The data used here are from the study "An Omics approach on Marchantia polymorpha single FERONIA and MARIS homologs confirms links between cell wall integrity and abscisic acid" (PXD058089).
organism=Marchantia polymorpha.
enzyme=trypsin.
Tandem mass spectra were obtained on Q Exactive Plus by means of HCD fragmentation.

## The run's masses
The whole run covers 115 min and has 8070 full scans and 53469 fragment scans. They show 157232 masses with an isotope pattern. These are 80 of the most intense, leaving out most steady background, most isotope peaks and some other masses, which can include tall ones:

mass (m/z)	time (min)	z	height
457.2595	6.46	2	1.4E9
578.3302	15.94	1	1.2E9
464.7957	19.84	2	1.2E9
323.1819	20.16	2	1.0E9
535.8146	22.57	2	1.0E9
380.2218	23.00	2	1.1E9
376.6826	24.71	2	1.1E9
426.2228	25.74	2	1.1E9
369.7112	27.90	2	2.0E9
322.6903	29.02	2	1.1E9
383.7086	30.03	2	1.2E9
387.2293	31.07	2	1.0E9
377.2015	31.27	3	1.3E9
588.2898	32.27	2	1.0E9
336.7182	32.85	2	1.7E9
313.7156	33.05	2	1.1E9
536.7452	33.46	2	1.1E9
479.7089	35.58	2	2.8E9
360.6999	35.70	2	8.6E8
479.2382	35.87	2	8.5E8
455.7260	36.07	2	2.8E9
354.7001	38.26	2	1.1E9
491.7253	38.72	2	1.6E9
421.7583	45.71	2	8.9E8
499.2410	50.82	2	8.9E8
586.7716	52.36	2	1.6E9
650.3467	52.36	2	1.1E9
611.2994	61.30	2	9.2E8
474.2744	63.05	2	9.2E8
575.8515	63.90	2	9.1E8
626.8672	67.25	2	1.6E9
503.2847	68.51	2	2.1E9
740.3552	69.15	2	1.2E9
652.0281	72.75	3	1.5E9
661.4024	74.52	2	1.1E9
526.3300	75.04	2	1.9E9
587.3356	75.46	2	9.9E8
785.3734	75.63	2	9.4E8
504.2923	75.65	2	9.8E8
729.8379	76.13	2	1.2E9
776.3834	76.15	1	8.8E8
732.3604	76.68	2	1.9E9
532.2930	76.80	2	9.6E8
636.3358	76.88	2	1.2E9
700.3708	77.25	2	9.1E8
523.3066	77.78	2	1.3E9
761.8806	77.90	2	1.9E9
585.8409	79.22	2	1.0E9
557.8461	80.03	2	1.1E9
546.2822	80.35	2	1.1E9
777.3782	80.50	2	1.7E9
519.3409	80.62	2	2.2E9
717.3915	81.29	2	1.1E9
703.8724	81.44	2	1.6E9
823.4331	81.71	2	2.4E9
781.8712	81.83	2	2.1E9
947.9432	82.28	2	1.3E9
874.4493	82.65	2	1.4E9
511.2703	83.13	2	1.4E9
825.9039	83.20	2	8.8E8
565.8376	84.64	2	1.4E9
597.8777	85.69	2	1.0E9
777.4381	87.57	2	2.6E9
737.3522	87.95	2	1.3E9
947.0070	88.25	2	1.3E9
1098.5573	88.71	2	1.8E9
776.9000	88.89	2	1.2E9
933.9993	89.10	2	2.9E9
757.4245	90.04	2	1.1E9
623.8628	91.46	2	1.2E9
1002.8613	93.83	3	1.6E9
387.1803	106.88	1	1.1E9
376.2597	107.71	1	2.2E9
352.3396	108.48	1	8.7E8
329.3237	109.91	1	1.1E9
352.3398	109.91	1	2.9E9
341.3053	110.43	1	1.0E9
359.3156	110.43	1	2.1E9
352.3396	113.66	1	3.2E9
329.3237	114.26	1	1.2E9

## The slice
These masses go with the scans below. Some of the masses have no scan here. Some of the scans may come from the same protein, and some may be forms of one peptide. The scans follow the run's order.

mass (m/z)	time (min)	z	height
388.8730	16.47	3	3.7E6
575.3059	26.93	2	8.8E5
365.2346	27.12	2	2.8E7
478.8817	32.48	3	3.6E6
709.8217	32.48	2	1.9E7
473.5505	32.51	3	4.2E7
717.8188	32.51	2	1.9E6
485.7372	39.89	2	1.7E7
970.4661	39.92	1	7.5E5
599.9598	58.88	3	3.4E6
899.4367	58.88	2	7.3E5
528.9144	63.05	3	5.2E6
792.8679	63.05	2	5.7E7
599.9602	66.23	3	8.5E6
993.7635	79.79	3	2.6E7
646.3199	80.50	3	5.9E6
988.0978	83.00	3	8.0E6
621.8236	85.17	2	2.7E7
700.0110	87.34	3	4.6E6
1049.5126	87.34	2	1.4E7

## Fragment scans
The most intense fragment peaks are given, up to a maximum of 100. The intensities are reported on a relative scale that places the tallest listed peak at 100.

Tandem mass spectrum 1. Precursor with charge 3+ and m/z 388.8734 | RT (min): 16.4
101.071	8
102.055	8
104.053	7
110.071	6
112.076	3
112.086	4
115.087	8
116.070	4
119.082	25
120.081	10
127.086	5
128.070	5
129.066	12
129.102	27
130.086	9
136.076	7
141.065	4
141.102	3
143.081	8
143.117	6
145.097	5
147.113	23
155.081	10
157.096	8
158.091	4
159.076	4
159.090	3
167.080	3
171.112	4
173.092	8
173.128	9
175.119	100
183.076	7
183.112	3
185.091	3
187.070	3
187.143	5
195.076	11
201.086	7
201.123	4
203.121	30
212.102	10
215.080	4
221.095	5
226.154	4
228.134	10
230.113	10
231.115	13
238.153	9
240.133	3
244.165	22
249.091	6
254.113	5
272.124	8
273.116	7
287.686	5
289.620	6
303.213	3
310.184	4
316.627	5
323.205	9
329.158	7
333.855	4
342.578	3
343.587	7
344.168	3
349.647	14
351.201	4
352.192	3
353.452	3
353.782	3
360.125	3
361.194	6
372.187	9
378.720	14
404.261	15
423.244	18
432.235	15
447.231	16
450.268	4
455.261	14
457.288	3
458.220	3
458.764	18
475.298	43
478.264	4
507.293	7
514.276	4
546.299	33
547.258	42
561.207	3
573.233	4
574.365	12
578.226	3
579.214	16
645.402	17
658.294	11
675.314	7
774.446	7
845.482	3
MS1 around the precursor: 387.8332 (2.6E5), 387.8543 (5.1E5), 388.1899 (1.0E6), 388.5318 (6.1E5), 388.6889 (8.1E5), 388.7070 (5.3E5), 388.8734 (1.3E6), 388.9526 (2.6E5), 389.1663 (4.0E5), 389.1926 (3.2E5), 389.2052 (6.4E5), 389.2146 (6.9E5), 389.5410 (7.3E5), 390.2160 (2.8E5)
Call: M[Oxidation]TAAEAVATKR
How sure: 99%
Next best: none close
Protein: Lipoxygenase (AXG93_2507s1220, A0A176W5K5)
Annotation: {"102.055": "immonium E", "104.053": "immonium M", "112.086": "immonium R-NH3", "158.091": "y1-NH3", "175.119": "y1", "185.091": "b2-CH4SO", "221.095": "a2", "238.153": "y4 2+", "249.091": "b2", "254.113": "AAE-H2O internal", "272.124": "AAE internal", "287.686": "y5 2+", "303.213": "y2", "323.205": "y6 2+", "378.720": "y7-H2O 2+", "404.261": "y3", "423.244": "y8 2+", "457.288": "y4-H2O", "458.764": "y9 2+", "475.298": "y4", "573.233": "b6-H2O", "574.365": "y5", "645.402": "y6", "774.446": "y7", "845.482": "y8"}

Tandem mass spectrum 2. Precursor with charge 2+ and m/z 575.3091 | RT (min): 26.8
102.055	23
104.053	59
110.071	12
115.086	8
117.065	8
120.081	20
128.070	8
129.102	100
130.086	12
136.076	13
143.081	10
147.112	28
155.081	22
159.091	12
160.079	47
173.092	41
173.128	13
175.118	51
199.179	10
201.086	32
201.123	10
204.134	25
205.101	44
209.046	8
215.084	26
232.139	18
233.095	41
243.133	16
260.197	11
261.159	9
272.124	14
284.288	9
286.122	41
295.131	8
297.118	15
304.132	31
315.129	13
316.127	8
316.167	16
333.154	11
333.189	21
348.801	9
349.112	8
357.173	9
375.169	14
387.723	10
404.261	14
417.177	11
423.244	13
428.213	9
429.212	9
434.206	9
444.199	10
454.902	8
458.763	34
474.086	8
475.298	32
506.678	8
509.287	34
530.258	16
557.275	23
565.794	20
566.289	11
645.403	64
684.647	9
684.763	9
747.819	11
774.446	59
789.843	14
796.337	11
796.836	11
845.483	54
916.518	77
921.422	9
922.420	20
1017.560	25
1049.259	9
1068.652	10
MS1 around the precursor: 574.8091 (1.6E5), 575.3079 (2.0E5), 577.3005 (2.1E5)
Call: MTAAEAVATKR at M+1
How sure: 99%
Next best: none close
Protein: Lipoxygenase (AXG93_2507s1220, A0A176W5K5)
Annotation: {"102.055": "immonium E", "104.053": "immonium M", "115.086": "AA-CO internal", "143.081": "AA internal", "155.081": "TA-H2O internal", "173.092": "TA internal", "175.118": "y1", "201.086": "AE internal", "205.101": "a2", "215.084": "b2-H2O", "233.095": "b2", "272.124": "AAE internal", "286.122": "b3-H2O", "304.132": "b3", "375.169": "b4", "387.723": "y7 2+", "404.261": "y3", "423.244": "y8 2+", "458.763": "y9 2+", "475.298": "y4", "509.287": "y10 2+", "566.289": "p-NH3 2+", "645.403": "y6", "774.446": "y7", "845.483": "y8", "916.518": "y9", "1017.560": "y10"}

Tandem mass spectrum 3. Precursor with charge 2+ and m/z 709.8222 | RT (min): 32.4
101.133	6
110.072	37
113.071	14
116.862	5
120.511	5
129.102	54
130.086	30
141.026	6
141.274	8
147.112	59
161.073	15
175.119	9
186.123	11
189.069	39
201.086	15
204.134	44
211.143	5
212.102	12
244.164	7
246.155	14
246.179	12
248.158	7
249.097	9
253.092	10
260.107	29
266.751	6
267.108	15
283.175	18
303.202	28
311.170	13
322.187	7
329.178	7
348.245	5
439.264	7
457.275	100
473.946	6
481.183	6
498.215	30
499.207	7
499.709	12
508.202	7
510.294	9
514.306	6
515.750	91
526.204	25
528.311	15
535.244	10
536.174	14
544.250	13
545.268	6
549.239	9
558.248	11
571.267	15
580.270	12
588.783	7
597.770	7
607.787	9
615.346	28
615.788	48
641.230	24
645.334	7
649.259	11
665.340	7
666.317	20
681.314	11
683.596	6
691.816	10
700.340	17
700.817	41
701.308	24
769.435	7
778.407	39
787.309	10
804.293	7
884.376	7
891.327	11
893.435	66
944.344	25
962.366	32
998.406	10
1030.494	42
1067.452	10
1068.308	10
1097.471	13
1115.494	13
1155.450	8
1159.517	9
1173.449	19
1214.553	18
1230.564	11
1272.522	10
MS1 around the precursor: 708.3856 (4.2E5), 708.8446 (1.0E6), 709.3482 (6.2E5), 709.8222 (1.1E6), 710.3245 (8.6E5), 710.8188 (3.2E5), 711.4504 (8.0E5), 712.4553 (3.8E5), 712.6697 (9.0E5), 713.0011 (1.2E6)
Call: GMAEHDYSAPGGVK
How sure: 99%
Next best: none close
Protein: Lipoxygenase (AXG93_2507s1220, A0A176W5K5)
Annotation: {"110.072": "immonium H", "129.102": "y1-H2O", "130.086": "y1-NH3", "147.112": "y1", "161.073": "a2", "189.069": "b2", "201.086": "AE internal", "212.102": "PGG internal", "246.179": "y2", "249.097": "EH-H2O internal", "253.092": "HD internal", "260.107": "b3", "267.108": "EH internal", "303.202": "y3", "311.170": "PGGV internal", "457.275": "y5", "498.215": "a5", "508.202": "b5-H2O", "515.750": "y10 2+", "526.204": "b5", "528.311": "y6", "571.267": "y11-H2O 2+", "580.270": "y11 2+", "615.346": "y7", "615.788": "y12 2+", "641.230": "b6", "681.314": "y13 2+", "700.817": "p-H2O 2+", "701.308": "p-NH3 2+", "778.407": "y8", "804.293": "b7", "891.327": "b8", "893.435": "y9", "944.344": "b9-H2O", "962.366": "b9", "1030.494": "y10", "1155.450": "b12-H2O", "1159.517": "y11", "1173.449": "b12", "1230.564": "y12", "1272.522": "b13"}

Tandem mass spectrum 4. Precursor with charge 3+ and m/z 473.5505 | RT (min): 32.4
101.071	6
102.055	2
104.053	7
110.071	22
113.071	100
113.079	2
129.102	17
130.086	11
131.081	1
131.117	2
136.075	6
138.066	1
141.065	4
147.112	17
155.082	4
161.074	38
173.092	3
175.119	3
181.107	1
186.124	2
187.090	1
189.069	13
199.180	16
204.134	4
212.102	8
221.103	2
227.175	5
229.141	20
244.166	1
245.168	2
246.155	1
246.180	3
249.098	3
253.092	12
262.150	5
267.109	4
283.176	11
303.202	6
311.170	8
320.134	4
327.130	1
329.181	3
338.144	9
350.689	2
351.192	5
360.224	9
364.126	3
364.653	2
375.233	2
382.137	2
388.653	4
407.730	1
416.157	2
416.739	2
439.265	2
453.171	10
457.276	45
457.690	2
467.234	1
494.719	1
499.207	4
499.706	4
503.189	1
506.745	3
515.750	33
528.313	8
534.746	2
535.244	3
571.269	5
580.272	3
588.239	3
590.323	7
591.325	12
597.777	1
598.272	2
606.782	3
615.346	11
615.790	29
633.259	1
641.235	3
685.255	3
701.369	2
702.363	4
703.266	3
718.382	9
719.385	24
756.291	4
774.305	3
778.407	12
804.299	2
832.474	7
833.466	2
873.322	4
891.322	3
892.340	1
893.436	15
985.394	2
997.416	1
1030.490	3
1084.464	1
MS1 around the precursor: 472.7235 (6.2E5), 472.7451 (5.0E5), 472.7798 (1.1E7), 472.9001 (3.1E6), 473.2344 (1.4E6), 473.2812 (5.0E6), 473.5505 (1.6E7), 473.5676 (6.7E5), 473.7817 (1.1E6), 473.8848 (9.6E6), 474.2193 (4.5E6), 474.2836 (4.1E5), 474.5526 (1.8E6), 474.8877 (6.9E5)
Same neutral mass as scan 3, in a different charge state and at about the same time. The peaks in common include that scan's y6, y7, y8, y9, y10, y10 2+, y11 2+ and y12 2+.
Call: GMAEHDYSAPGGVK
How sure: 99%
Next best: none close
Protein: Lipoxygenase (AXG93_2507s1220, A0A176W5K5)
Annotation: {"102.055": "immonium E", "104.053": "immonium M", "110.071": "immonium H", "129.102": "y1-H2O", "130.086": "y1-NH3", "136.075": "immonium Y", "147.112": "y1", "155.082": "PG internal", "161.074": "a2", "189.069": "b2", "212.102": "PGG internal", "229.141": "y5 2+", "246.180": "y2", "249.098": "EH-H2O internal", "253.092": "HD internal", "267.109": "EH internal", "303.202": "y3", "311.170": "PGGV internal", "320.134": "AEH-H2O internal", "338.144": "AEH internal", "360.224": "y4", "364.126": "EHD-H2O internal", "382.137": "EHD internal", "416.157": "HDY internal", "453.171": "AEHD internal", "457.276": "y5", "503.189": "HDYS internal", "506.745": "y10-H2O 2+", "515.750": "y10 2+", "528.313": "y6", "571.269": "y11-H2O 2+", "580.272": "y11 2+", "606.782": "y12-H2O 2+", "615.346": "y7", "615.790": "y12 2+", "641.235": "b6", "778.407": "y8", "804.299": "b7", "873.322": "b8-H2O", "891.322": "b8", "893.436": "y9", "1030.490": "y10"}

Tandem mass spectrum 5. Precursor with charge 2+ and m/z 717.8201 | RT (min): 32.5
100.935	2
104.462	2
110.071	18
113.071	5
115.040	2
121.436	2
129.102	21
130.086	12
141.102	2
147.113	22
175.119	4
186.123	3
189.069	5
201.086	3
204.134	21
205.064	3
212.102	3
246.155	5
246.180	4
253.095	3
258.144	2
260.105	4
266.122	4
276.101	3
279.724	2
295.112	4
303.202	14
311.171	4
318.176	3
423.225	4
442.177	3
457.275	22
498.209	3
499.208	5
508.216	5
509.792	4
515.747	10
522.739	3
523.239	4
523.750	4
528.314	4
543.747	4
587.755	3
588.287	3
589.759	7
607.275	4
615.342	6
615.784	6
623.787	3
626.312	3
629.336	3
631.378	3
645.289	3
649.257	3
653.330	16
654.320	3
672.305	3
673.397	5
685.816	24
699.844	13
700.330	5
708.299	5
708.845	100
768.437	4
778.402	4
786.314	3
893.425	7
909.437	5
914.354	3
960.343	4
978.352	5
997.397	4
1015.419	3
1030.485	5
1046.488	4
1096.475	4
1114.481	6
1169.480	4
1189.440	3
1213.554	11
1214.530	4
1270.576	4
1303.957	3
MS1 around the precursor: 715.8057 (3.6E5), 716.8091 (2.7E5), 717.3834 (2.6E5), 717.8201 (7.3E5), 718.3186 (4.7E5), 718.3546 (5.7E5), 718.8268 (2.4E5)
Against scan 3, the neutral mass is about 16.00 Da heavier. The peaks in common include scan 3's y5, y6, y7, y8, y9, y10, y10 2+ and y12 2+. Shifted by that mass: that scan's b2 to 205.064, b3 to 276.101, b9 to 978.352, b12 to 1189.440.
Call: GM[Oxidation]AEHDYSAPGGVK
How sure: 99%
Next best: none close
Protein: Lipoxygenase (AXG93_2507s1220, A0A176W5K5)
Annotation: {"110.071": "immonium H", "129.102": "y1-H2O", "130.086": "y1-NH3", "147.113": "y1", "205.064": "b2", "212.102": "b3-CH4SO", "246.180": "y2", "276.101": "b3", "303.202": "y3", "311.171": "PGGV internal", "457.275": "y5", "515.747": "y10 2+", "528.314": "y6", "607.275": "y12-NH3 2+", "615.342": "y7", "615.784": "y12 2+", "685.816": "p-CH4SO 2+", "778.402": "y8", "893.425": "y9", "914.354": "b9-CH4SO", "960.343": "b9-H2O", "978.352": "b9", "1030.485": "y10", "1189.440": "b12", "1213.554": "y12-NH3"}

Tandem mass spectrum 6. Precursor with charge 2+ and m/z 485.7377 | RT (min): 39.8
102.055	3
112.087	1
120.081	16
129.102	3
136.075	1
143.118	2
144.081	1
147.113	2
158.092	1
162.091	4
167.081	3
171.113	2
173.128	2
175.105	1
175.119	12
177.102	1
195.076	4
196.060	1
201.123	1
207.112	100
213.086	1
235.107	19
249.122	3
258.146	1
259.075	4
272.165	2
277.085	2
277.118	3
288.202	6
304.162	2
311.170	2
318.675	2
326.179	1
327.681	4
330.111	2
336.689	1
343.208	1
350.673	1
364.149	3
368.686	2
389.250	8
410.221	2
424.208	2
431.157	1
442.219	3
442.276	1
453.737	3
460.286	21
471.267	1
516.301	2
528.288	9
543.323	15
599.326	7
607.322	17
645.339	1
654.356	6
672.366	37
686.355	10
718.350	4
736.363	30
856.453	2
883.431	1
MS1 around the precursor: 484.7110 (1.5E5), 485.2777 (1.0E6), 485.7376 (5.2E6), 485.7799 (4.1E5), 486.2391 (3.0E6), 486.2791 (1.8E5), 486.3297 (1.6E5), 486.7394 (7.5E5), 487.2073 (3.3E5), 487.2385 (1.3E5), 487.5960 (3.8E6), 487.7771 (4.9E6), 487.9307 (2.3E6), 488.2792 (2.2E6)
Call: SFEM[Oxidation]ATLR
How sure: 99%
Next best: none close
Protein: Lipoxygenase (AXG93_2507s1220, A0A176W5K5)
Annotation: {"102.055": "immonium E", "112.087": "immonium R-NH3", "120.081": "immonium F", "158.092": "y1-NH3", "175.119": "y1", "207.112": "a2", "235.107": "b2", "249.122": "FE-CO internal", "259.075": "EM[Oxidation]-H2O internal", "272.165": "y5-CH4SO 2+", "277.085": "EM[Oxidation] internal", "277.118": "FE internal", "288.202": "y2", "304.162": "y5 2+", "336.689": "y6-CH4SO 2+", "364.149": "b3", "368.686": "y6 2+", "389.250": "y3", "410.221": "y7-CH4SO 2+", "442.219": "y7 2+", "442.276": "y4-H2O", "453.737": "p-CH4SO 2+", "460.286": "y4", "543.323": "y5-CH4SO", "607.322": "y5", "672.366": "y6-CH4SO", "718.350": "y6-H2O", "736.363": "y6", "883.431": "y7"}

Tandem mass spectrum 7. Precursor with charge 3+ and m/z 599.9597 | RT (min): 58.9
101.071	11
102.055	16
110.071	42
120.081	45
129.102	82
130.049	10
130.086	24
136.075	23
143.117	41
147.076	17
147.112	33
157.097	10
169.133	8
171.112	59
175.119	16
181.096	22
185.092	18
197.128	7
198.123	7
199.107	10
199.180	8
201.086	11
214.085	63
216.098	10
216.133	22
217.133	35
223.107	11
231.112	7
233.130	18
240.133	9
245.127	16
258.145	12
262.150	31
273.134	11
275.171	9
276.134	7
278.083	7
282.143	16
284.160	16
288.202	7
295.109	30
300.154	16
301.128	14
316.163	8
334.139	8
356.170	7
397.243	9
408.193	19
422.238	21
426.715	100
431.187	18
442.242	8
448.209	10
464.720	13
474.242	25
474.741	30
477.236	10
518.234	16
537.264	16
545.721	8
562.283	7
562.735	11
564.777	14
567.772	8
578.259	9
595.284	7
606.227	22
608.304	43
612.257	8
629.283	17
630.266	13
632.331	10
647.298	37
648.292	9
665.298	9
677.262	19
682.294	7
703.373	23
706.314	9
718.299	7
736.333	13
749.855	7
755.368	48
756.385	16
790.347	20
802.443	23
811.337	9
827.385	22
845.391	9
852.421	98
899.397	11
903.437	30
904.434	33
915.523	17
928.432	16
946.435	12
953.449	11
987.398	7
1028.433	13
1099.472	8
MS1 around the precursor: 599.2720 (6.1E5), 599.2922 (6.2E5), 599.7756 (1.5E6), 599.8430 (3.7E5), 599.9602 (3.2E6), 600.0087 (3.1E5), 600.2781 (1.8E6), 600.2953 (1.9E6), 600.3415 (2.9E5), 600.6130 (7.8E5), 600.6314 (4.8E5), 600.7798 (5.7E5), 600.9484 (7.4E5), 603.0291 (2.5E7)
Call: SKTNSEPTTPFADFQK
How sure: 99%
Next best: none close
Protein: Lipoxygenase (AXG93_2507s1220, A0A176W5K5)
Annotation: {"101.071": "immonium Q", "102.055": "immonium E", "120.081": "immonium F", "129.102": "y1-H2O", "130.086": "y1-NH3", "147.112": "y1", "198.123": "b2-H2O", "199.107": "b2-NH3", "216.133": "b2", "258.145": "y2-NH3", "275.171": "y2", "300.154": "b3-NH3", "316.163": "PFA internal", "334.139": "FAD internal", "422.238": "y3", "426.715": "y7 2+", "431.187": "PFAD internal", "464.720": "b9-H2O 2+", "477.236": "y8 2+", "537.264": "y4", "567.772": "y10-NH3 2+", "578.259": "PFADF internal", "608.304": "y5", "629.283": "b6-H2O", "630.266": "b6-NH3", "647.298": "b6", "706.314": "PFADFQ internal", "755.368": "y6", "827.385": "b8-H2O", "845.391": "b8", "852.421": "y7", "928.432": "b9-H2O", "946.435": "b9"}

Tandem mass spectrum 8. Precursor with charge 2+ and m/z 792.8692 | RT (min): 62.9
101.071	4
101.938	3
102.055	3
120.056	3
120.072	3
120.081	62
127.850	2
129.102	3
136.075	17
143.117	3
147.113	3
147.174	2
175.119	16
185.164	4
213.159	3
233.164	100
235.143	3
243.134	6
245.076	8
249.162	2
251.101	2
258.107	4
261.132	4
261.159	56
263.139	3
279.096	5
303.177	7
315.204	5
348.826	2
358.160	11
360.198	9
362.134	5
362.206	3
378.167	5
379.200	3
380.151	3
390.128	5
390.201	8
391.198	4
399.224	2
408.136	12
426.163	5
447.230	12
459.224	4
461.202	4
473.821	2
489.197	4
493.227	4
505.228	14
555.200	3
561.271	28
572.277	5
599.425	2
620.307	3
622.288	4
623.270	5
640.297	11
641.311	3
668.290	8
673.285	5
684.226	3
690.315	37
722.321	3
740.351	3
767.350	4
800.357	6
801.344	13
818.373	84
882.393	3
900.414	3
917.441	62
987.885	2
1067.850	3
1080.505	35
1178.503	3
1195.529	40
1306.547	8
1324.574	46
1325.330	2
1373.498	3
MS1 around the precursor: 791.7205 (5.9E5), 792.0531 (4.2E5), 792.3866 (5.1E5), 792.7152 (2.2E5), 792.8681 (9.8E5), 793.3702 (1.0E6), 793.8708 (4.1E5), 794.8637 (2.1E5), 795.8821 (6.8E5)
Call: FLEDYVQENSGQR
How sure: 99%
Next best: none close
Protein: Lipoxygenase (AXG93_2507s1220, A0A176W5K5)
Annotation: {"101.071": "immonium Q", "102.055": "immonium E", "120.081": "immonium F", "136.075": "immonium Y", "175.119": "y1", "233.164": "a2", "235.143": "YV-CO internal", "243.134": "LE internal", "245.076": "ED internal", "251.101": "DY-CO internal", "258.107": "QE internal", "261.159": "b2", "263.139": "YV internal", "279.096": "DY internal", "303.177": "y2", "358.160": "LED internal", "360.198": "y3", "362.206": "a3", "378.167": "DYV internal", "390.128": "EDY-H2O internal", "390.201": "b3", "391.198": "YVQ internal", "408.136": "EDY internal", "447.230": "y4", "459.224": "y8 2+", "505.228": "b4", "561.271": "y5", "640.297": "a5", "668.290": "b5", "673.285": "y6-NH3", "690.315": "y6", "800.357": "y7-H2O", "801.344": "y7-NH3", "818.373": "y7", "900.414": "y8-NH3", "917.441": "y8", "1080.505": "y9", "1178.503": "y10-NH3", "1195.529": "y10", "1324.574": "y11"}

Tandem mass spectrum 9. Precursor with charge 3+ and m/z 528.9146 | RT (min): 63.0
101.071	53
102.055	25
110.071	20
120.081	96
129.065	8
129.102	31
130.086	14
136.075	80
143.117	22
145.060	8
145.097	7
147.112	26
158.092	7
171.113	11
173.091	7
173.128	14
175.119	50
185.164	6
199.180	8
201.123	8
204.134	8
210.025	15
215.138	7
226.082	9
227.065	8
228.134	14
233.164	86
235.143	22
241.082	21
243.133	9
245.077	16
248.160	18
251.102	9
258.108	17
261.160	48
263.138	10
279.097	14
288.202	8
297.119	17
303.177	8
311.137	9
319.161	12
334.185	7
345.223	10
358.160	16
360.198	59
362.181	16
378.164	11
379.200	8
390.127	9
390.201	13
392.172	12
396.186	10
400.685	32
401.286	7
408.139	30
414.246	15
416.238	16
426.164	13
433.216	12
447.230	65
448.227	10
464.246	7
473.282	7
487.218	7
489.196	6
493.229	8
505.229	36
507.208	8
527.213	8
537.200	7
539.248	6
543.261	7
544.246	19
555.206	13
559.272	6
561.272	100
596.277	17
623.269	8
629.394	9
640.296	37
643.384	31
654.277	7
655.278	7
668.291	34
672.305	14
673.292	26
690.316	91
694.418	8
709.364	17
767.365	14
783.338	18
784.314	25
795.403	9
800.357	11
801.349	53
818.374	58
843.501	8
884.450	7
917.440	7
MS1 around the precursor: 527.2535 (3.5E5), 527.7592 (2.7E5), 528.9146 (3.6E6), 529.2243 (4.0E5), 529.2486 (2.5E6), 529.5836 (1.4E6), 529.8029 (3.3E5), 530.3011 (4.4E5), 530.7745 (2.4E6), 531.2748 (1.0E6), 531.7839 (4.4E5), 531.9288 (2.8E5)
Same neutral mass as scan 8, at another charge and at about the same time. Recurring here: scan 8's y1, y2, y3, y4, y5, y6, y7 and y8.
Call: FLEDYVQENSGQR
How sure: 99%
Next best: none close
Protein: Lipoxygenase (AXG93_2507s1220, A0A176W5K5)
Annotation: {"101.071": "immonium Q", "102.055": "immonium E", "120.081": "immonium F", "136.075": "immonium Y", "145.060": "SG internal", "158.092": "y1-NH3", "175.119": "y1", "215.138": "LE-CO internal", "227.065": "ED-H2O internal", "228.134": "VQ internal", "233.164": "a2", "235.143": "YV-CO internal", "243.133": "LE internal", "245.077": "ED internal", "251.102": "DY-CO internal", "258.108": "QE internal", "261.160": "b2", "263.138": "YV internal", "279.097": "DY internal", "303.177": "y2", "358.160": "LED internal", "360.198": "y3", "378.164": "DYV internal", "390.127": "EDY-H2O internal", "390.201": "b3", "400.685": "y7-H2O 2+", "408.139": "EDY internal", "447.230": "y4", "487.218": "b4-H2O", "505.229": "b4", "507.208": "EDYV internal", "543.261": "y5-H2O", "544.246": "y5-NH3", "561.272": "y5", "640.296": "a5", "654.277": "y11-NH3 2+", "668.291": "b5", "672.305": "y6-H2O", "673.292": "y6-NH3", "690.316": "y6", "767.365": "b6", "800.357": "y7-H2O", "801.349": "y7-NH3", "818.374": "y7", "917.440": "y8"}

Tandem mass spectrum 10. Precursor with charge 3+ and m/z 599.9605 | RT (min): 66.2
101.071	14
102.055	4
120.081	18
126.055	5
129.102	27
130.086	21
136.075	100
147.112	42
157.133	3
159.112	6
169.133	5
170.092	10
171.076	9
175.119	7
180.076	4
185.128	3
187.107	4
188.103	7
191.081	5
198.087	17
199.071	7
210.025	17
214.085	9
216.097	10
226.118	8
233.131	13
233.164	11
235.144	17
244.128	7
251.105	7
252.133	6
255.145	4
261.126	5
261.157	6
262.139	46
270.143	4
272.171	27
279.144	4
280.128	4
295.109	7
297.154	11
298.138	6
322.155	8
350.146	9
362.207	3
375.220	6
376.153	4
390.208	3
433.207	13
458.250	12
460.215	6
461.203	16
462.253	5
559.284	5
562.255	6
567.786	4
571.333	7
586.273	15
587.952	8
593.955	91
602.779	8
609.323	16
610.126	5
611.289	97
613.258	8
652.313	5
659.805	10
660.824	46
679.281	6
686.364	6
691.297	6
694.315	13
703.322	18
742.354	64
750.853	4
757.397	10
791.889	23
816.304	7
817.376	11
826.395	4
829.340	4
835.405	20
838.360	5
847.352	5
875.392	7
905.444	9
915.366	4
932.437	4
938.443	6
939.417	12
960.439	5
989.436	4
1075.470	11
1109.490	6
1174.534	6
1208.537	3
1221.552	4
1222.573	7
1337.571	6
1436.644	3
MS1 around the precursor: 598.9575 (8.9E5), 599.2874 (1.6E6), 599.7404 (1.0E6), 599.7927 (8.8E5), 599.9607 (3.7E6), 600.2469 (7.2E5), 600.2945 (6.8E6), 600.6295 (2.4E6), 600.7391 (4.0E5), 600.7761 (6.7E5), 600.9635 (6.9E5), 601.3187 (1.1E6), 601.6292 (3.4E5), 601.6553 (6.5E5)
Call: QSVYVPRDEDFSIDK
How sure: 99%
Next best: none close
Protein: Lipoxygenase (AXG93_2507s1220, A0A176W5K5)
Annotation: {"101.071": "a1", "102.055": "immonium E", "120.081": "immonium F", "129.102": "y1-H2O", "130.086": "y1-NH3", "136.075": "immonium Y", "147.112": "y1", "159.112": "SV-CO internal", "187.107": "SV internal", "188.103": "a2", "198.087": "b2-H2O", "199.071": "b2-NH3", "216.097": "b2", "244.128": "y2-H2O", "262.139": "y2", "297.154": "b3-H2O", "298.138": "b3-NH3", "362.207": "VYV internal", "375.220": "y3", "460.215": "b4-H2O", "461.203": "b4-NH3", "462.253": "y4", "559.284": "b5-H2O", "586.273": "b10-H2O 2+", "593.955": "p-H2O 3+", "602.779": "y10-NH3 2+", "609.323": "y5", "611.289": "y10 2+", "613.258": "PRDED internal", "652.313": "y11-NH3 2+", "659.805": "b11-H2O 2+", "660.824": "y11 2+", "703.322": "b12-H2O 2+", "742.354": "y12 2+", "791.889": "y13 2+", "817.376": "b14-H2O 2+", "835.405": "y14 2+"}

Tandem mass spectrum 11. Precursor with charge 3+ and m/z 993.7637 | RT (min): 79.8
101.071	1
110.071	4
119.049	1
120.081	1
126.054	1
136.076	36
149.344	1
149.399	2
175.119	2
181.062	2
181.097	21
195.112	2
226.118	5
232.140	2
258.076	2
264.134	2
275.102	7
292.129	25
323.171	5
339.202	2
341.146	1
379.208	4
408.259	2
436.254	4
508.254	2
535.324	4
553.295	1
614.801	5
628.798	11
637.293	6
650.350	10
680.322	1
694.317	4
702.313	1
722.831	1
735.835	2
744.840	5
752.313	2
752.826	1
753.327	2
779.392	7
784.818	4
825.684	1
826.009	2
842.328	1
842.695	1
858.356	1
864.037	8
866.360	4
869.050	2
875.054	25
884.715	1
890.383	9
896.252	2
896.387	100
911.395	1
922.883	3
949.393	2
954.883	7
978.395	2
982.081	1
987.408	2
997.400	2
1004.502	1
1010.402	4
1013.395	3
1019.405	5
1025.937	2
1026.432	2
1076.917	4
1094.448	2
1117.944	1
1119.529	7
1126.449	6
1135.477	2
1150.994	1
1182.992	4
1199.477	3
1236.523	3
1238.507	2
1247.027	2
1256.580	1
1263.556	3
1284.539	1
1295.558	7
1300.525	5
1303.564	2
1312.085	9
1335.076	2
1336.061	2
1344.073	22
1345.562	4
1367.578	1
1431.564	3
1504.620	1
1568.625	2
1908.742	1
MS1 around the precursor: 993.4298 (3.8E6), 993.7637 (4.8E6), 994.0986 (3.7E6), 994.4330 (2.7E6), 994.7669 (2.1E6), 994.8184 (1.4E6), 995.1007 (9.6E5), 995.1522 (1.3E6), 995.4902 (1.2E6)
Call: YQPPQIVDEPQDHMTWM[Oxidation]NDEEFGR at M+1
How sure: 90%
Next best: YQPPQIVDEPQDHMTW[Oxidation]MNDEEFGR at M+1, probability 10%
Localization is not certain.
Protein: Lipoxygenase (AXG93_2507s1220, A0A176W5K5)
Annotation for the leading candidate: {"101.071": "immonium Q", "110.071": "immonium H", "120.081": "immonium F", "136.076": "immonium Y", "175.119": "y1", "232.140": "y2", "264.134": "a2", "275.102": "b2-NH3", "292.129": "b2", "323.171": "QPP internal", "339.202": "PQI internal", "341.146": "PQD internal", "379.208": "y3", "436.254": "PPQI internal", "508.254": "y4", "535.324": "PPQIV internal", "553.295": "PQIVD internal", "637.293": "y5", "650.350": "PPQIVD internal", "752.313": "y6", "784.818": "y12 2+", "842.328": "y13 2+", "864.037": "y21 3+", "866.360": "y7", "896.387": "y22 3+", "922.883": "y15-CH4SO 2+", "949.393": "y8-CH4SO", "954.883": "y15 2+", "987.408": "y16-CH4SO 2+", "1010.402": "y16-H2O 2+", "1013.395": "y8", "1019.405": "y16 2+", "1076.917": "y17 2+", "1094.448": "y18-CH4SO 2+", "1117.944": "y18-NH3 2+", "1126.449": "y18 2+", "1135.477": "y9-CH4SO", "1150.994": "y19-CH4SO 2+", "1182.992": "y19 2+", "1199.477": "y9", "1236.523": "y10-CH4SO", "1238.507": "y20-NH3 2+", "1247.027": "y20 2+", "1263.556": "y21-CH4SO 2+", "1295.558": "y21 2+", "1300.525": "y10", "1312.085": "y22-CH4SO 2+", "1335.076": "y22-H2O 2+", "1344.073": "y22 2+", "1431.564": "y11", "1504.620": "y12-CH4SO", "1568.625": "y12", "1908.742": "y15"}

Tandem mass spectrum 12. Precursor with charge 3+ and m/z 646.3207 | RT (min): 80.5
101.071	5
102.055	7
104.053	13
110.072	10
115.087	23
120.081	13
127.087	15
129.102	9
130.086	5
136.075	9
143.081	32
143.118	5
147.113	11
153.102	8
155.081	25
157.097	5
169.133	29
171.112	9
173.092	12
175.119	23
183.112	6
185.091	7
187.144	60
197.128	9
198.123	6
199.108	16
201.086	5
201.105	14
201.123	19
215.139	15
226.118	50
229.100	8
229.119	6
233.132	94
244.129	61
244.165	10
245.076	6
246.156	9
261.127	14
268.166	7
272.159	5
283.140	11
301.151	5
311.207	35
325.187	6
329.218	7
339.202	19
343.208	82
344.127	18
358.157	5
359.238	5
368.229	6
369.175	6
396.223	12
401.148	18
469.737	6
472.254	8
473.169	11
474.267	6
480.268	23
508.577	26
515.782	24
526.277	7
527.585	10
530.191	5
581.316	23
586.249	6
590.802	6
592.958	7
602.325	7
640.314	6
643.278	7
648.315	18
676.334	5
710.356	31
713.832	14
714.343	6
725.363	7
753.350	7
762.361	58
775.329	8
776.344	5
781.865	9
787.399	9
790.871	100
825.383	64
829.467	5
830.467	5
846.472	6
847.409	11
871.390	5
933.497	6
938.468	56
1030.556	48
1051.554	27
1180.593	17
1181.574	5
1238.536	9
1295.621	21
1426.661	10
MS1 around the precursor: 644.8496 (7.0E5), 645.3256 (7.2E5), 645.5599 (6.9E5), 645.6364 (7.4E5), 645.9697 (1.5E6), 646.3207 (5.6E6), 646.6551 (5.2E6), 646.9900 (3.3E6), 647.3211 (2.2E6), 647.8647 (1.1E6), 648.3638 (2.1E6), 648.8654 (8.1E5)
Call: AATIGPMDELLDETHPAR
How sure: 99%
Next best: none close
Protein: Fe2OG dioxygenase domain-containing protein (AXG93_4448s1290, A0A176VCU7)
Annotation: {"102.055": "immonium E", "104.053": "immonium M", "110.072": "immonium H", "115.087": "a2", "127.087": "GP-CO internal", "143.081": "b2", "143.118": "IG-CO internal", "155.081": "GP internal", "171.112": "IG internal", "173.092": "AT internal", "175.119": "y1", "187.144": "TI-CO internal", "197.128": "TI-H2O internal", "201.105": "PM-CO internal", "201.123": "LD-CO internal", "215.139": "TI internal", "226.118": "b3-H2O", "229.100": "PM internal", "229.119": "LD internal", "244.129": "b3", "245.076": "DE internal", "246.156": "y2", "268.166": "IGP internal", "272.159": "TIG internal", "339.202": "b4-H2O", "343.208": "y3", "344.127": "PMD internal", "396.223": "b5-H2O", "401.148": "GPMD internal", "469.737": "y8 2+", "473.169": "PMDE internal", "480.268": "y4", "526.277": "y9 2+", "581.316": "y5", "590.802": "y10 2+", "640.314": "p-H2O 3+", "648.315": "y11 2+", "710.356": "y6", "713.832": "y12 2+", "753.350": "y13-H2O 2+", "762.361": "y13 2+", "781.865": "y14-H2O 2+", "790.871": "y14 2+", "825.383": "y7", "847.409": "y15 2+", "938.468": "y8", "1051.554": "y9", "1180.593": "y10", "1295.621": "y11", "1426.661": "y12"}

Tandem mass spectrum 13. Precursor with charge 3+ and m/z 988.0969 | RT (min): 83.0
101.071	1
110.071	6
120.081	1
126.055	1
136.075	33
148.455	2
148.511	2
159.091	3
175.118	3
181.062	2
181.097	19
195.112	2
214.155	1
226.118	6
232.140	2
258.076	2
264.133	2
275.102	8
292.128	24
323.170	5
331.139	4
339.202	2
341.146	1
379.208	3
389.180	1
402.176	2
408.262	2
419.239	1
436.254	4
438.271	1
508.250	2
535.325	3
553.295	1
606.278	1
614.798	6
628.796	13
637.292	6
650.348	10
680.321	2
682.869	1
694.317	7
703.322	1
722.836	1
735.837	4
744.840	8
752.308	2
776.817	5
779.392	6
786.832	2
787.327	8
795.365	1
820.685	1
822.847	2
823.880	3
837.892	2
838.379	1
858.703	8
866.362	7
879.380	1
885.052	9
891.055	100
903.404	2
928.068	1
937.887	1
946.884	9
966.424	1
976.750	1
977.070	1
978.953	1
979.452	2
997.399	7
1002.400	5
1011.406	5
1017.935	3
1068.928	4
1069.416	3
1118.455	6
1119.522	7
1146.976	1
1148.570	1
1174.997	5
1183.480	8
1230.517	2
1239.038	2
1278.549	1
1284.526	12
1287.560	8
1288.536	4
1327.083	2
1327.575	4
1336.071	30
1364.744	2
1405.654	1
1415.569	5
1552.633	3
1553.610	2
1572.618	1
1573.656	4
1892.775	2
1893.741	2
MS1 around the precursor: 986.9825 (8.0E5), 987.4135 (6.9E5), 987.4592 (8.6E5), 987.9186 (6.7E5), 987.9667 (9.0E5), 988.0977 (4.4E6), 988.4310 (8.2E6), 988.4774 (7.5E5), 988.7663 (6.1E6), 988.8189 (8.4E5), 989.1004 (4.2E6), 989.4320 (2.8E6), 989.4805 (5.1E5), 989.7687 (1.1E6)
Call: YQPPQIVDEPQDHMTWMNDEEFGR
How sure: 99%
Next best: none close
Protein: Lipoxygenase (AXG93_2507s1220, A0A176W5K5)
Annotation: {"101.071": "immonium Q", "110.071": "immonium H", "120.081": "immonium F", "136.075": "immonium Y", "159.091": "immonium W", "175.118": "y1", "195.112": "PP internal", "226.118": "QP internal", "232.140": "y2", "264.133": "a2", "275.102": "b2-NH3", "292.128": "b2", "323.170": "QPP internal", "339.202": "PQI internal", "341.146": "PQD internal", "379.208": "y3", "389.180": "b3", "436.254": "PPQI internal", "438.271": "PQIV internal", "508.250": "y4", "535.325": "PPQIV internal", "553.295": "PQIVD internal", "637.292": "y5", "650.348": "PPQIVD internal", "776.817": "y12 2+", "858.703": "y21 3+", "866.362": "y7", "891.055": "y22 3+", "937.887": "y15-H2O 2+", "946.884": "y15 2+", "997.399": "y8", "1002.400": "y16-H2O 2+", "1011.406": "y16 2+", "1068.928": "y17 2+", "1118.455": "y18 2+", "1174.997": "y19 2+", "1183.480": "y9", "1230.517": "y20-NH3 2+", "1278.549": "y21-H2O 2+", "1284.526": "y10", "1287.560": "y21 2+", "1327.083": "y22-H2O 2+", "1327.575": "y22-NH3 2+", "1336.071": "y22 2+", "1415.569": "y11", "1552.633": "y12", "1892.775": "y15"}

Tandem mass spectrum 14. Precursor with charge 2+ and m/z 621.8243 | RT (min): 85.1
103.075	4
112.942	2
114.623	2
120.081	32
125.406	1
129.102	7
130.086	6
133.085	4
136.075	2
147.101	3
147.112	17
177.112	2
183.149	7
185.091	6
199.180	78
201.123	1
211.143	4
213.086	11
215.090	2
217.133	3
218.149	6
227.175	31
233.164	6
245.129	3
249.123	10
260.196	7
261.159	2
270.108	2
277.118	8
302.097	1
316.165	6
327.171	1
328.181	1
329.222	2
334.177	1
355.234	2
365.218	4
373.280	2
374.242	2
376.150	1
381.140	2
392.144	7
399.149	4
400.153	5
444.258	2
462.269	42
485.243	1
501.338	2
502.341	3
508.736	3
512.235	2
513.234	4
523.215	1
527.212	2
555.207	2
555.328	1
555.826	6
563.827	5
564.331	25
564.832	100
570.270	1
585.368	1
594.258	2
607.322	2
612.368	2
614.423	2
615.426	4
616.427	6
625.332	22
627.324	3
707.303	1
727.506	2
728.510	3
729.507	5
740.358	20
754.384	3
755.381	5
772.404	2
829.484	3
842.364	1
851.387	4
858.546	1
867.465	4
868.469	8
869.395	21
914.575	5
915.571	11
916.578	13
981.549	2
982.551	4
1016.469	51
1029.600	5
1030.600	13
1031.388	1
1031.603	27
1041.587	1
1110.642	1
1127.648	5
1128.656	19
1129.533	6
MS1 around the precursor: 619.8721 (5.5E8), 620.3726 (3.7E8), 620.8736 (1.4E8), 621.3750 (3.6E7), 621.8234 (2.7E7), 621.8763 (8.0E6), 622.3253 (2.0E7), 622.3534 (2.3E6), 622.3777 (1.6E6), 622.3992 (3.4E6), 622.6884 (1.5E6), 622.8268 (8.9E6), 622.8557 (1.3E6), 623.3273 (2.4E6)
Call: LLFEDYPFAK
How sure: 99%
Next best: none close
Protein: Lipoxygenase (AXG93_2507s1220, A0A176W5K5)
Annotation: {"120.081": "immonium F", "129.102": "y1-H2O", "130.086": "y1-NH3", "136.075": "immonium Y", "147.112": "y1", "199.180": "a2", "201.123": "y2-NH3", "217.133": "PF-CO internal", "218.149": "y2", "227.175": "b2", "233.164": "LF-CO internal", "245.129": "PF internal", "249.123": "FE-CO internal", "261.159": "LF internal", "277.118": "FE internal", "316.165": "PFA internal", "365.218": "y3", "374.242": "b3", "376.150": "DYP internal", "392.144": "FED internal", "444.258": "y4-H2O", "462.269": "y4", "508.736": "y8 2+", "523.215": "DYPF internal", "555.207": "FEDY internal", "625.332": "y5", "740.358": "y6", "851.387": "y7-H2O", "869.395": "y7", "1016.469": "y8"}

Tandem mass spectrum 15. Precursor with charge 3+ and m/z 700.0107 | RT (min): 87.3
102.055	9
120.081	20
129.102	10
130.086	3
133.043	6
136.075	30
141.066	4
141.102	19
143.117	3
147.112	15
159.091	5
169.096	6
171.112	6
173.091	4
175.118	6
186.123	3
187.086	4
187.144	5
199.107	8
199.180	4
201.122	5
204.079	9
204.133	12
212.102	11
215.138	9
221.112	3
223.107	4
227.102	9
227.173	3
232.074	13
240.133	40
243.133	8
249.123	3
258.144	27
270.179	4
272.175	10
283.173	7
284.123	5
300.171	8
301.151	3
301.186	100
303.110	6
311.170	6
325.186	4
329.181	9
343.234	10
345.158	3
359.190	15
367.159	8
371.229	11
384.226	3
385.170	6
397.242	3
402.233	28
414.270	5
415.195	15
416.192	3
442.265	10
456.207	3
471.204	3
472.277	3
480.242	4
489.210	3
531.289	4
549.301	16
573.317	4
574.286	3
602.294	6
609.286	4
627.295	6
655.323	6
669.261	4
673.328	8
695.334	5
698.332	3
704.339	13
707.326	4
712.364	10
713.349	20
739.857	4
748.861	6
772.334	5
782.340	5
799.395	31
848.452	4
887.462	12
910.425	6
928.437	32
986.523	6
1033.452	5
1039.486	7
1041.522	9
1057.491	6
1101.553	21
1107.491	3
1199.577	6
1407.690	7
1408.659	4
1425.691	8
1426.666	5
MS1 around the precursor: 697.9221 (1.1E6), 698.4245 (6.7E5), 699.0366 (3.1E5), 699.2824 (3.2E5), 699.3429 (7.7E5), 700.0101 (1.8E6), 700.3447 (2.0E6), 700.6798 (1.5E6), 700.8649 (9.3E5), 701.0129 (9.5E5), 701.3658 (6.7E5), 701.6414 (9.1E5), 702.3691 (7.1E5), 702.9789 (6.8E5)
Call: GSLIAC[Carbamidomethyl]APEGTIESYFTPGK
How sure: 99%
Next best: none close
Protein: Lipoxygenase (AXG93_2507s1220, A0A176W5K5)
Annotation: {"102.055": "immonium E", "120.081": "immonium F", "129.102": "y1-H2O", "130.086": "y1-NH3", "133.043": "immonium C(cam)", "136.075": "immonium Y", "141.102": "AP-CO internal", "147.112": "y1", "169.096": "AP internal", "171.112": "TP-CO internal", "186.123": "y2-H2O", "187.144": "TI-CO internal", "199.107": "TP internal", "199.180": "LI-CO internal", "201.122": "SL internal", "204.079": "AC[Carbamidomethyl]-CO internal", "204.133": "y2", "215.138": "TI internal", "227.102": "PE internal", "227.173": "LI internal", "232.074": "AC[Carbamidomethyl] internal", "240.133": "b3-H2O", "243.133": "IE internal", "249.123": "FT internal", "258.144": "b3", "283.173": "y3-H2O", "284.123": "PEG internal", "301.186": "y3", "303.110": "AC[Carbamidomethyl]A internal", "343.234": "a4", "345.158": "IAC[Carbamidomethyl] internal", "371.229": "b4", "384.226": "y4-H2O", "385.170": "PEGT internal", "402.233": "y4", "414.270": "a5", "416.192": "IAC[Carbamidomethyl]A internal", "442.265": "b5", "456.207": "y8-NH3 2+", "531.289": "y5-H2O", "549.301": "y5", "602.294": "b6", "627.295": "PEGTIE internal", "655.323": "b7-H2O", "673.328": "b7", "695.334": "y6-NH3", "704.339": "y13-H2O 2+", "712.364": "y6", "713.349": "y13 2+", "739.857": "y14-H2O 2+", "748.861": "y14 2+", "799.395": "y7", "910.425": "y8-H2O", "928.437": "y8", "1039.486": "b11-H2O", "1041.522": "y9", "1057.491": "b11", "1408.659": "y13-NH3", "1425.691": "y13"}

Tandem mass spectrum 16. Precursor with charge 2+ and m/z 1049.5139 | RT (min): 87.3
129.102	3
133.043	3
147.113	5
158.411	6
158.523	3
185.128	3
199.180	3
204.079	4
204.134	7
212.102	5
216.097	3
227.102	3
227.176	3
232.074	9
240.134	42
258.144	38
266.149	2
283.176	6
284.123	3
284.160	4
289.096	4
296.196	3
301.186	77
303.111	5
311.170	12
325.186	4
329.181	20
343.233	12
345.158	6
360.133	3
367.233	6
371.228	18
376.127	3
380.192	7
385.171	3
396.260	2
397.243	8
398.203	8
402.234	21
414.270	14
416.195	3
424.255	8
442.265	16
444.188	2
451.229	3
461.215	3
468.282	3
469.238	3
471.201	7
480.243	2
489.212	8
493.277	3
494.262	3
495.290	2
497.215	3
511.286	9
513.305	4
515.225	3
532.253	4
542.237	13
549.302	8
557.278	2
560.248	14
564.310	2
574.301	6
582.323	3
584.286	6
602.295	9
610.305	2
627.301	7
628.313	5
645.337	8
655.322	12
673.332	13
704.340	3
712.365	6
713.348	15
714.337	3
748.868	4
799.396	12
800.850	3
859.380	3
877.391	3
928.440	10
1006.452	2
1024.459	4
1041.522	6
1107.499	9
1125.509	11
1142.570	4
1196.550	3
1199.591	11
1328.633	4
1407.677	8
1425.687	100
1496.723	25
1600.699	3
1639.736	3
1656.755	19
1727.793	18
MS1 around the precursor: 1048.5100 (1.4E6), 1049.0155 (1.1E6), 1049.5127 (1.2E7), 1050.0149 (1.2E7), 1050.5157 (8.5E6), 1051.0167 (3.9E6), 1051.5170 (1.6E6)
The same neutral mass as scan 15, at another charge and at about the same time. The peaks in common include that scan's y5, y6, y7, y8, y9, y13, y13 2+ and y14 2+.
Call: GSLIAC[Carbamidomethyl]APEGTIESYFTPGK
How sure: 99%
Next best: none close
Protein: Lipoxygenase (AXG93_2507s1220, A0A176W5K5)
Annotation: {"129.102": "y1-H2O", "133.043": "immonium C(cam)", "147.113": "y1", "185.128": "IA internal", "199.180": "LI-CO internal", "204.079": "AC[Carbamidomethyl]-CO internal", "204.134": "y2", "227.102": "PE internal", "227.176": "LI internal", "232.074": "AC[Carbamidomethyl] internal", "240.134": "b3-H2O", "258.144": "b3", "283.176": "y3-H2O", "284.123": "PEG internal", "284.160": "y3-NH3", "301.186": "y3", "303.111": "AC[Carbamidomethyl]A internal", "343.233": "a4", "345.158": "IAC[Carbamidomethyl] internal", "371.228": "b4", "385.171": "PEGT internal", "402.234": "y4", "414.270": "a5", "416.195": "IAC[Carbamidomethyl]A internal", "424.255": "b5-H2O", "442.265": "b5", "549.302": "y5", "574.301": "a6", "584.286": "b6-H2O", "602.295": "b6", "627.301": "PEGTIE internal", "645.337": "a7", "655.322": "b7-H2O", "673.332": "b7", "704.340": "y13-H2O 2+", "712.365": "y6", "713.348": "y13 2+", "748.868": "y14 2+", "799.396": "y7", "928.440": "y8", "1041.522": "y9", "1142.570": "y10", "1199.591": "y11", "1328.633": "y12", "1407.677": "y13-H2O", "1425.687": "y13", "1496.723": "y14", "1639.736": "y15-NH3", "1656.755": "y15", "1727.793": "y16"}

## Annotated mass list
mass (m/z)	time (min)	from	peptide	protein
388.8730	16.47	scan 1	M[Oxidation]TAAEAVATKR	Lipoxygenase (A0A176W5K5)
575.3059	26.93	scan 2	MTAAEAVATKR at M+1	Lipoxygenase (A0A176W5K5)
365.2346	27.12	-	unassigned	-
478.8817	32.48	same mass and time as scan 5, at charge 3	GM[Oxidation]AEHDYSAPGGVK	Lipoxygenase (A0A176W5K5)
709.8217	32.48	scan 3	GMAEHDYSAPGGVK	Lipoxygenase (A0A176W5K5)
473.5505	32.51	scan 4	GMAEHDYSAPGGVK	Lipoxygenase (A0A176W5K5)
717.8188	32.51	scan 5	GM[Oxidation]AEHDYSAPGGVK	Lipoxygenase (A0A176W5K5)
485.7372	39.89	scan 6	SFEM[Oxidation]ATLR	Lipoxygenase (A0A176W5K5)
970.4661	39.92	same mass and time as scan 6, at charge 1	SFEM[Oxidation]ATLR	Lipoxygenase (A0A176W5K5)
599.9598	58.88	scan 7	SKTNSEPTTPFADFQK	Lipoxygenase (A0A176W5K5)
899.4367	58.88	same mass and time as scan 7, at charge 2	SKTNSEPTTPFADFQK	Lipoxygenase (A0A176W5K5)
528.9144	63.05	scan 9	FLEDYVQENSGQR	Lipoxygenase (A0A176W5K5)
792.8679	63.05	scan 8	FLEDYVQENSGQR	Lipoxygenase (A0A176W5K5)
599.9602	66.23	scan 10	QSVYVPRDEDFSIDK	Lipoxygenase (A0A176W5K5)
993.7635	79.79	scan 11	YQPPQIVDEPQDHMTWM[Oxidation]NDEEFGR at M+1 (site uncertain)	Lipoxygenase (A0A176W5K5)
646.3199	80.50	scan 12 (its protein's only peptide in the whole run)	AATIGPMDELLDETHPAR	Fe2OG dioxygenase domain-containing protein (A0A176VCU7) (rests on one peptide)
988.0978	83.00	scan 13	YQPPQIVDEPQDHMTWMNDEEFGR	Lipoxygenase (A0A176W5K5)
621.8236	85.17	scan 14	LLFEDYPFAK	Lipoxygenase (A0A176W5K5)
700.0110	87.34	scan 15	GSLIAC[Carbamidomethyl]APEGTIESYFTPGK	Lipoxygenase (A0A176W5K5)
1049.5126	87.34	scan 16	GSLIAC[Carbamidomethyl]APEGTIESYFTPGK	Lipoxygenase (A0A176W5K5)

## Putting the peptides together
- Scans 1, 2, 3, 4, 5, 6, 7, 8, 9, 10, 11, 13, 14, 15 and 16: 9 peptides of Lipoxygenase (AXG93_2507s1220, A0A176W5K5). These scans cover residues 115-130, 269-276, 348-362, 429-441, 449-472, 522-532, 684-703 and 732-755 of its 985 residues.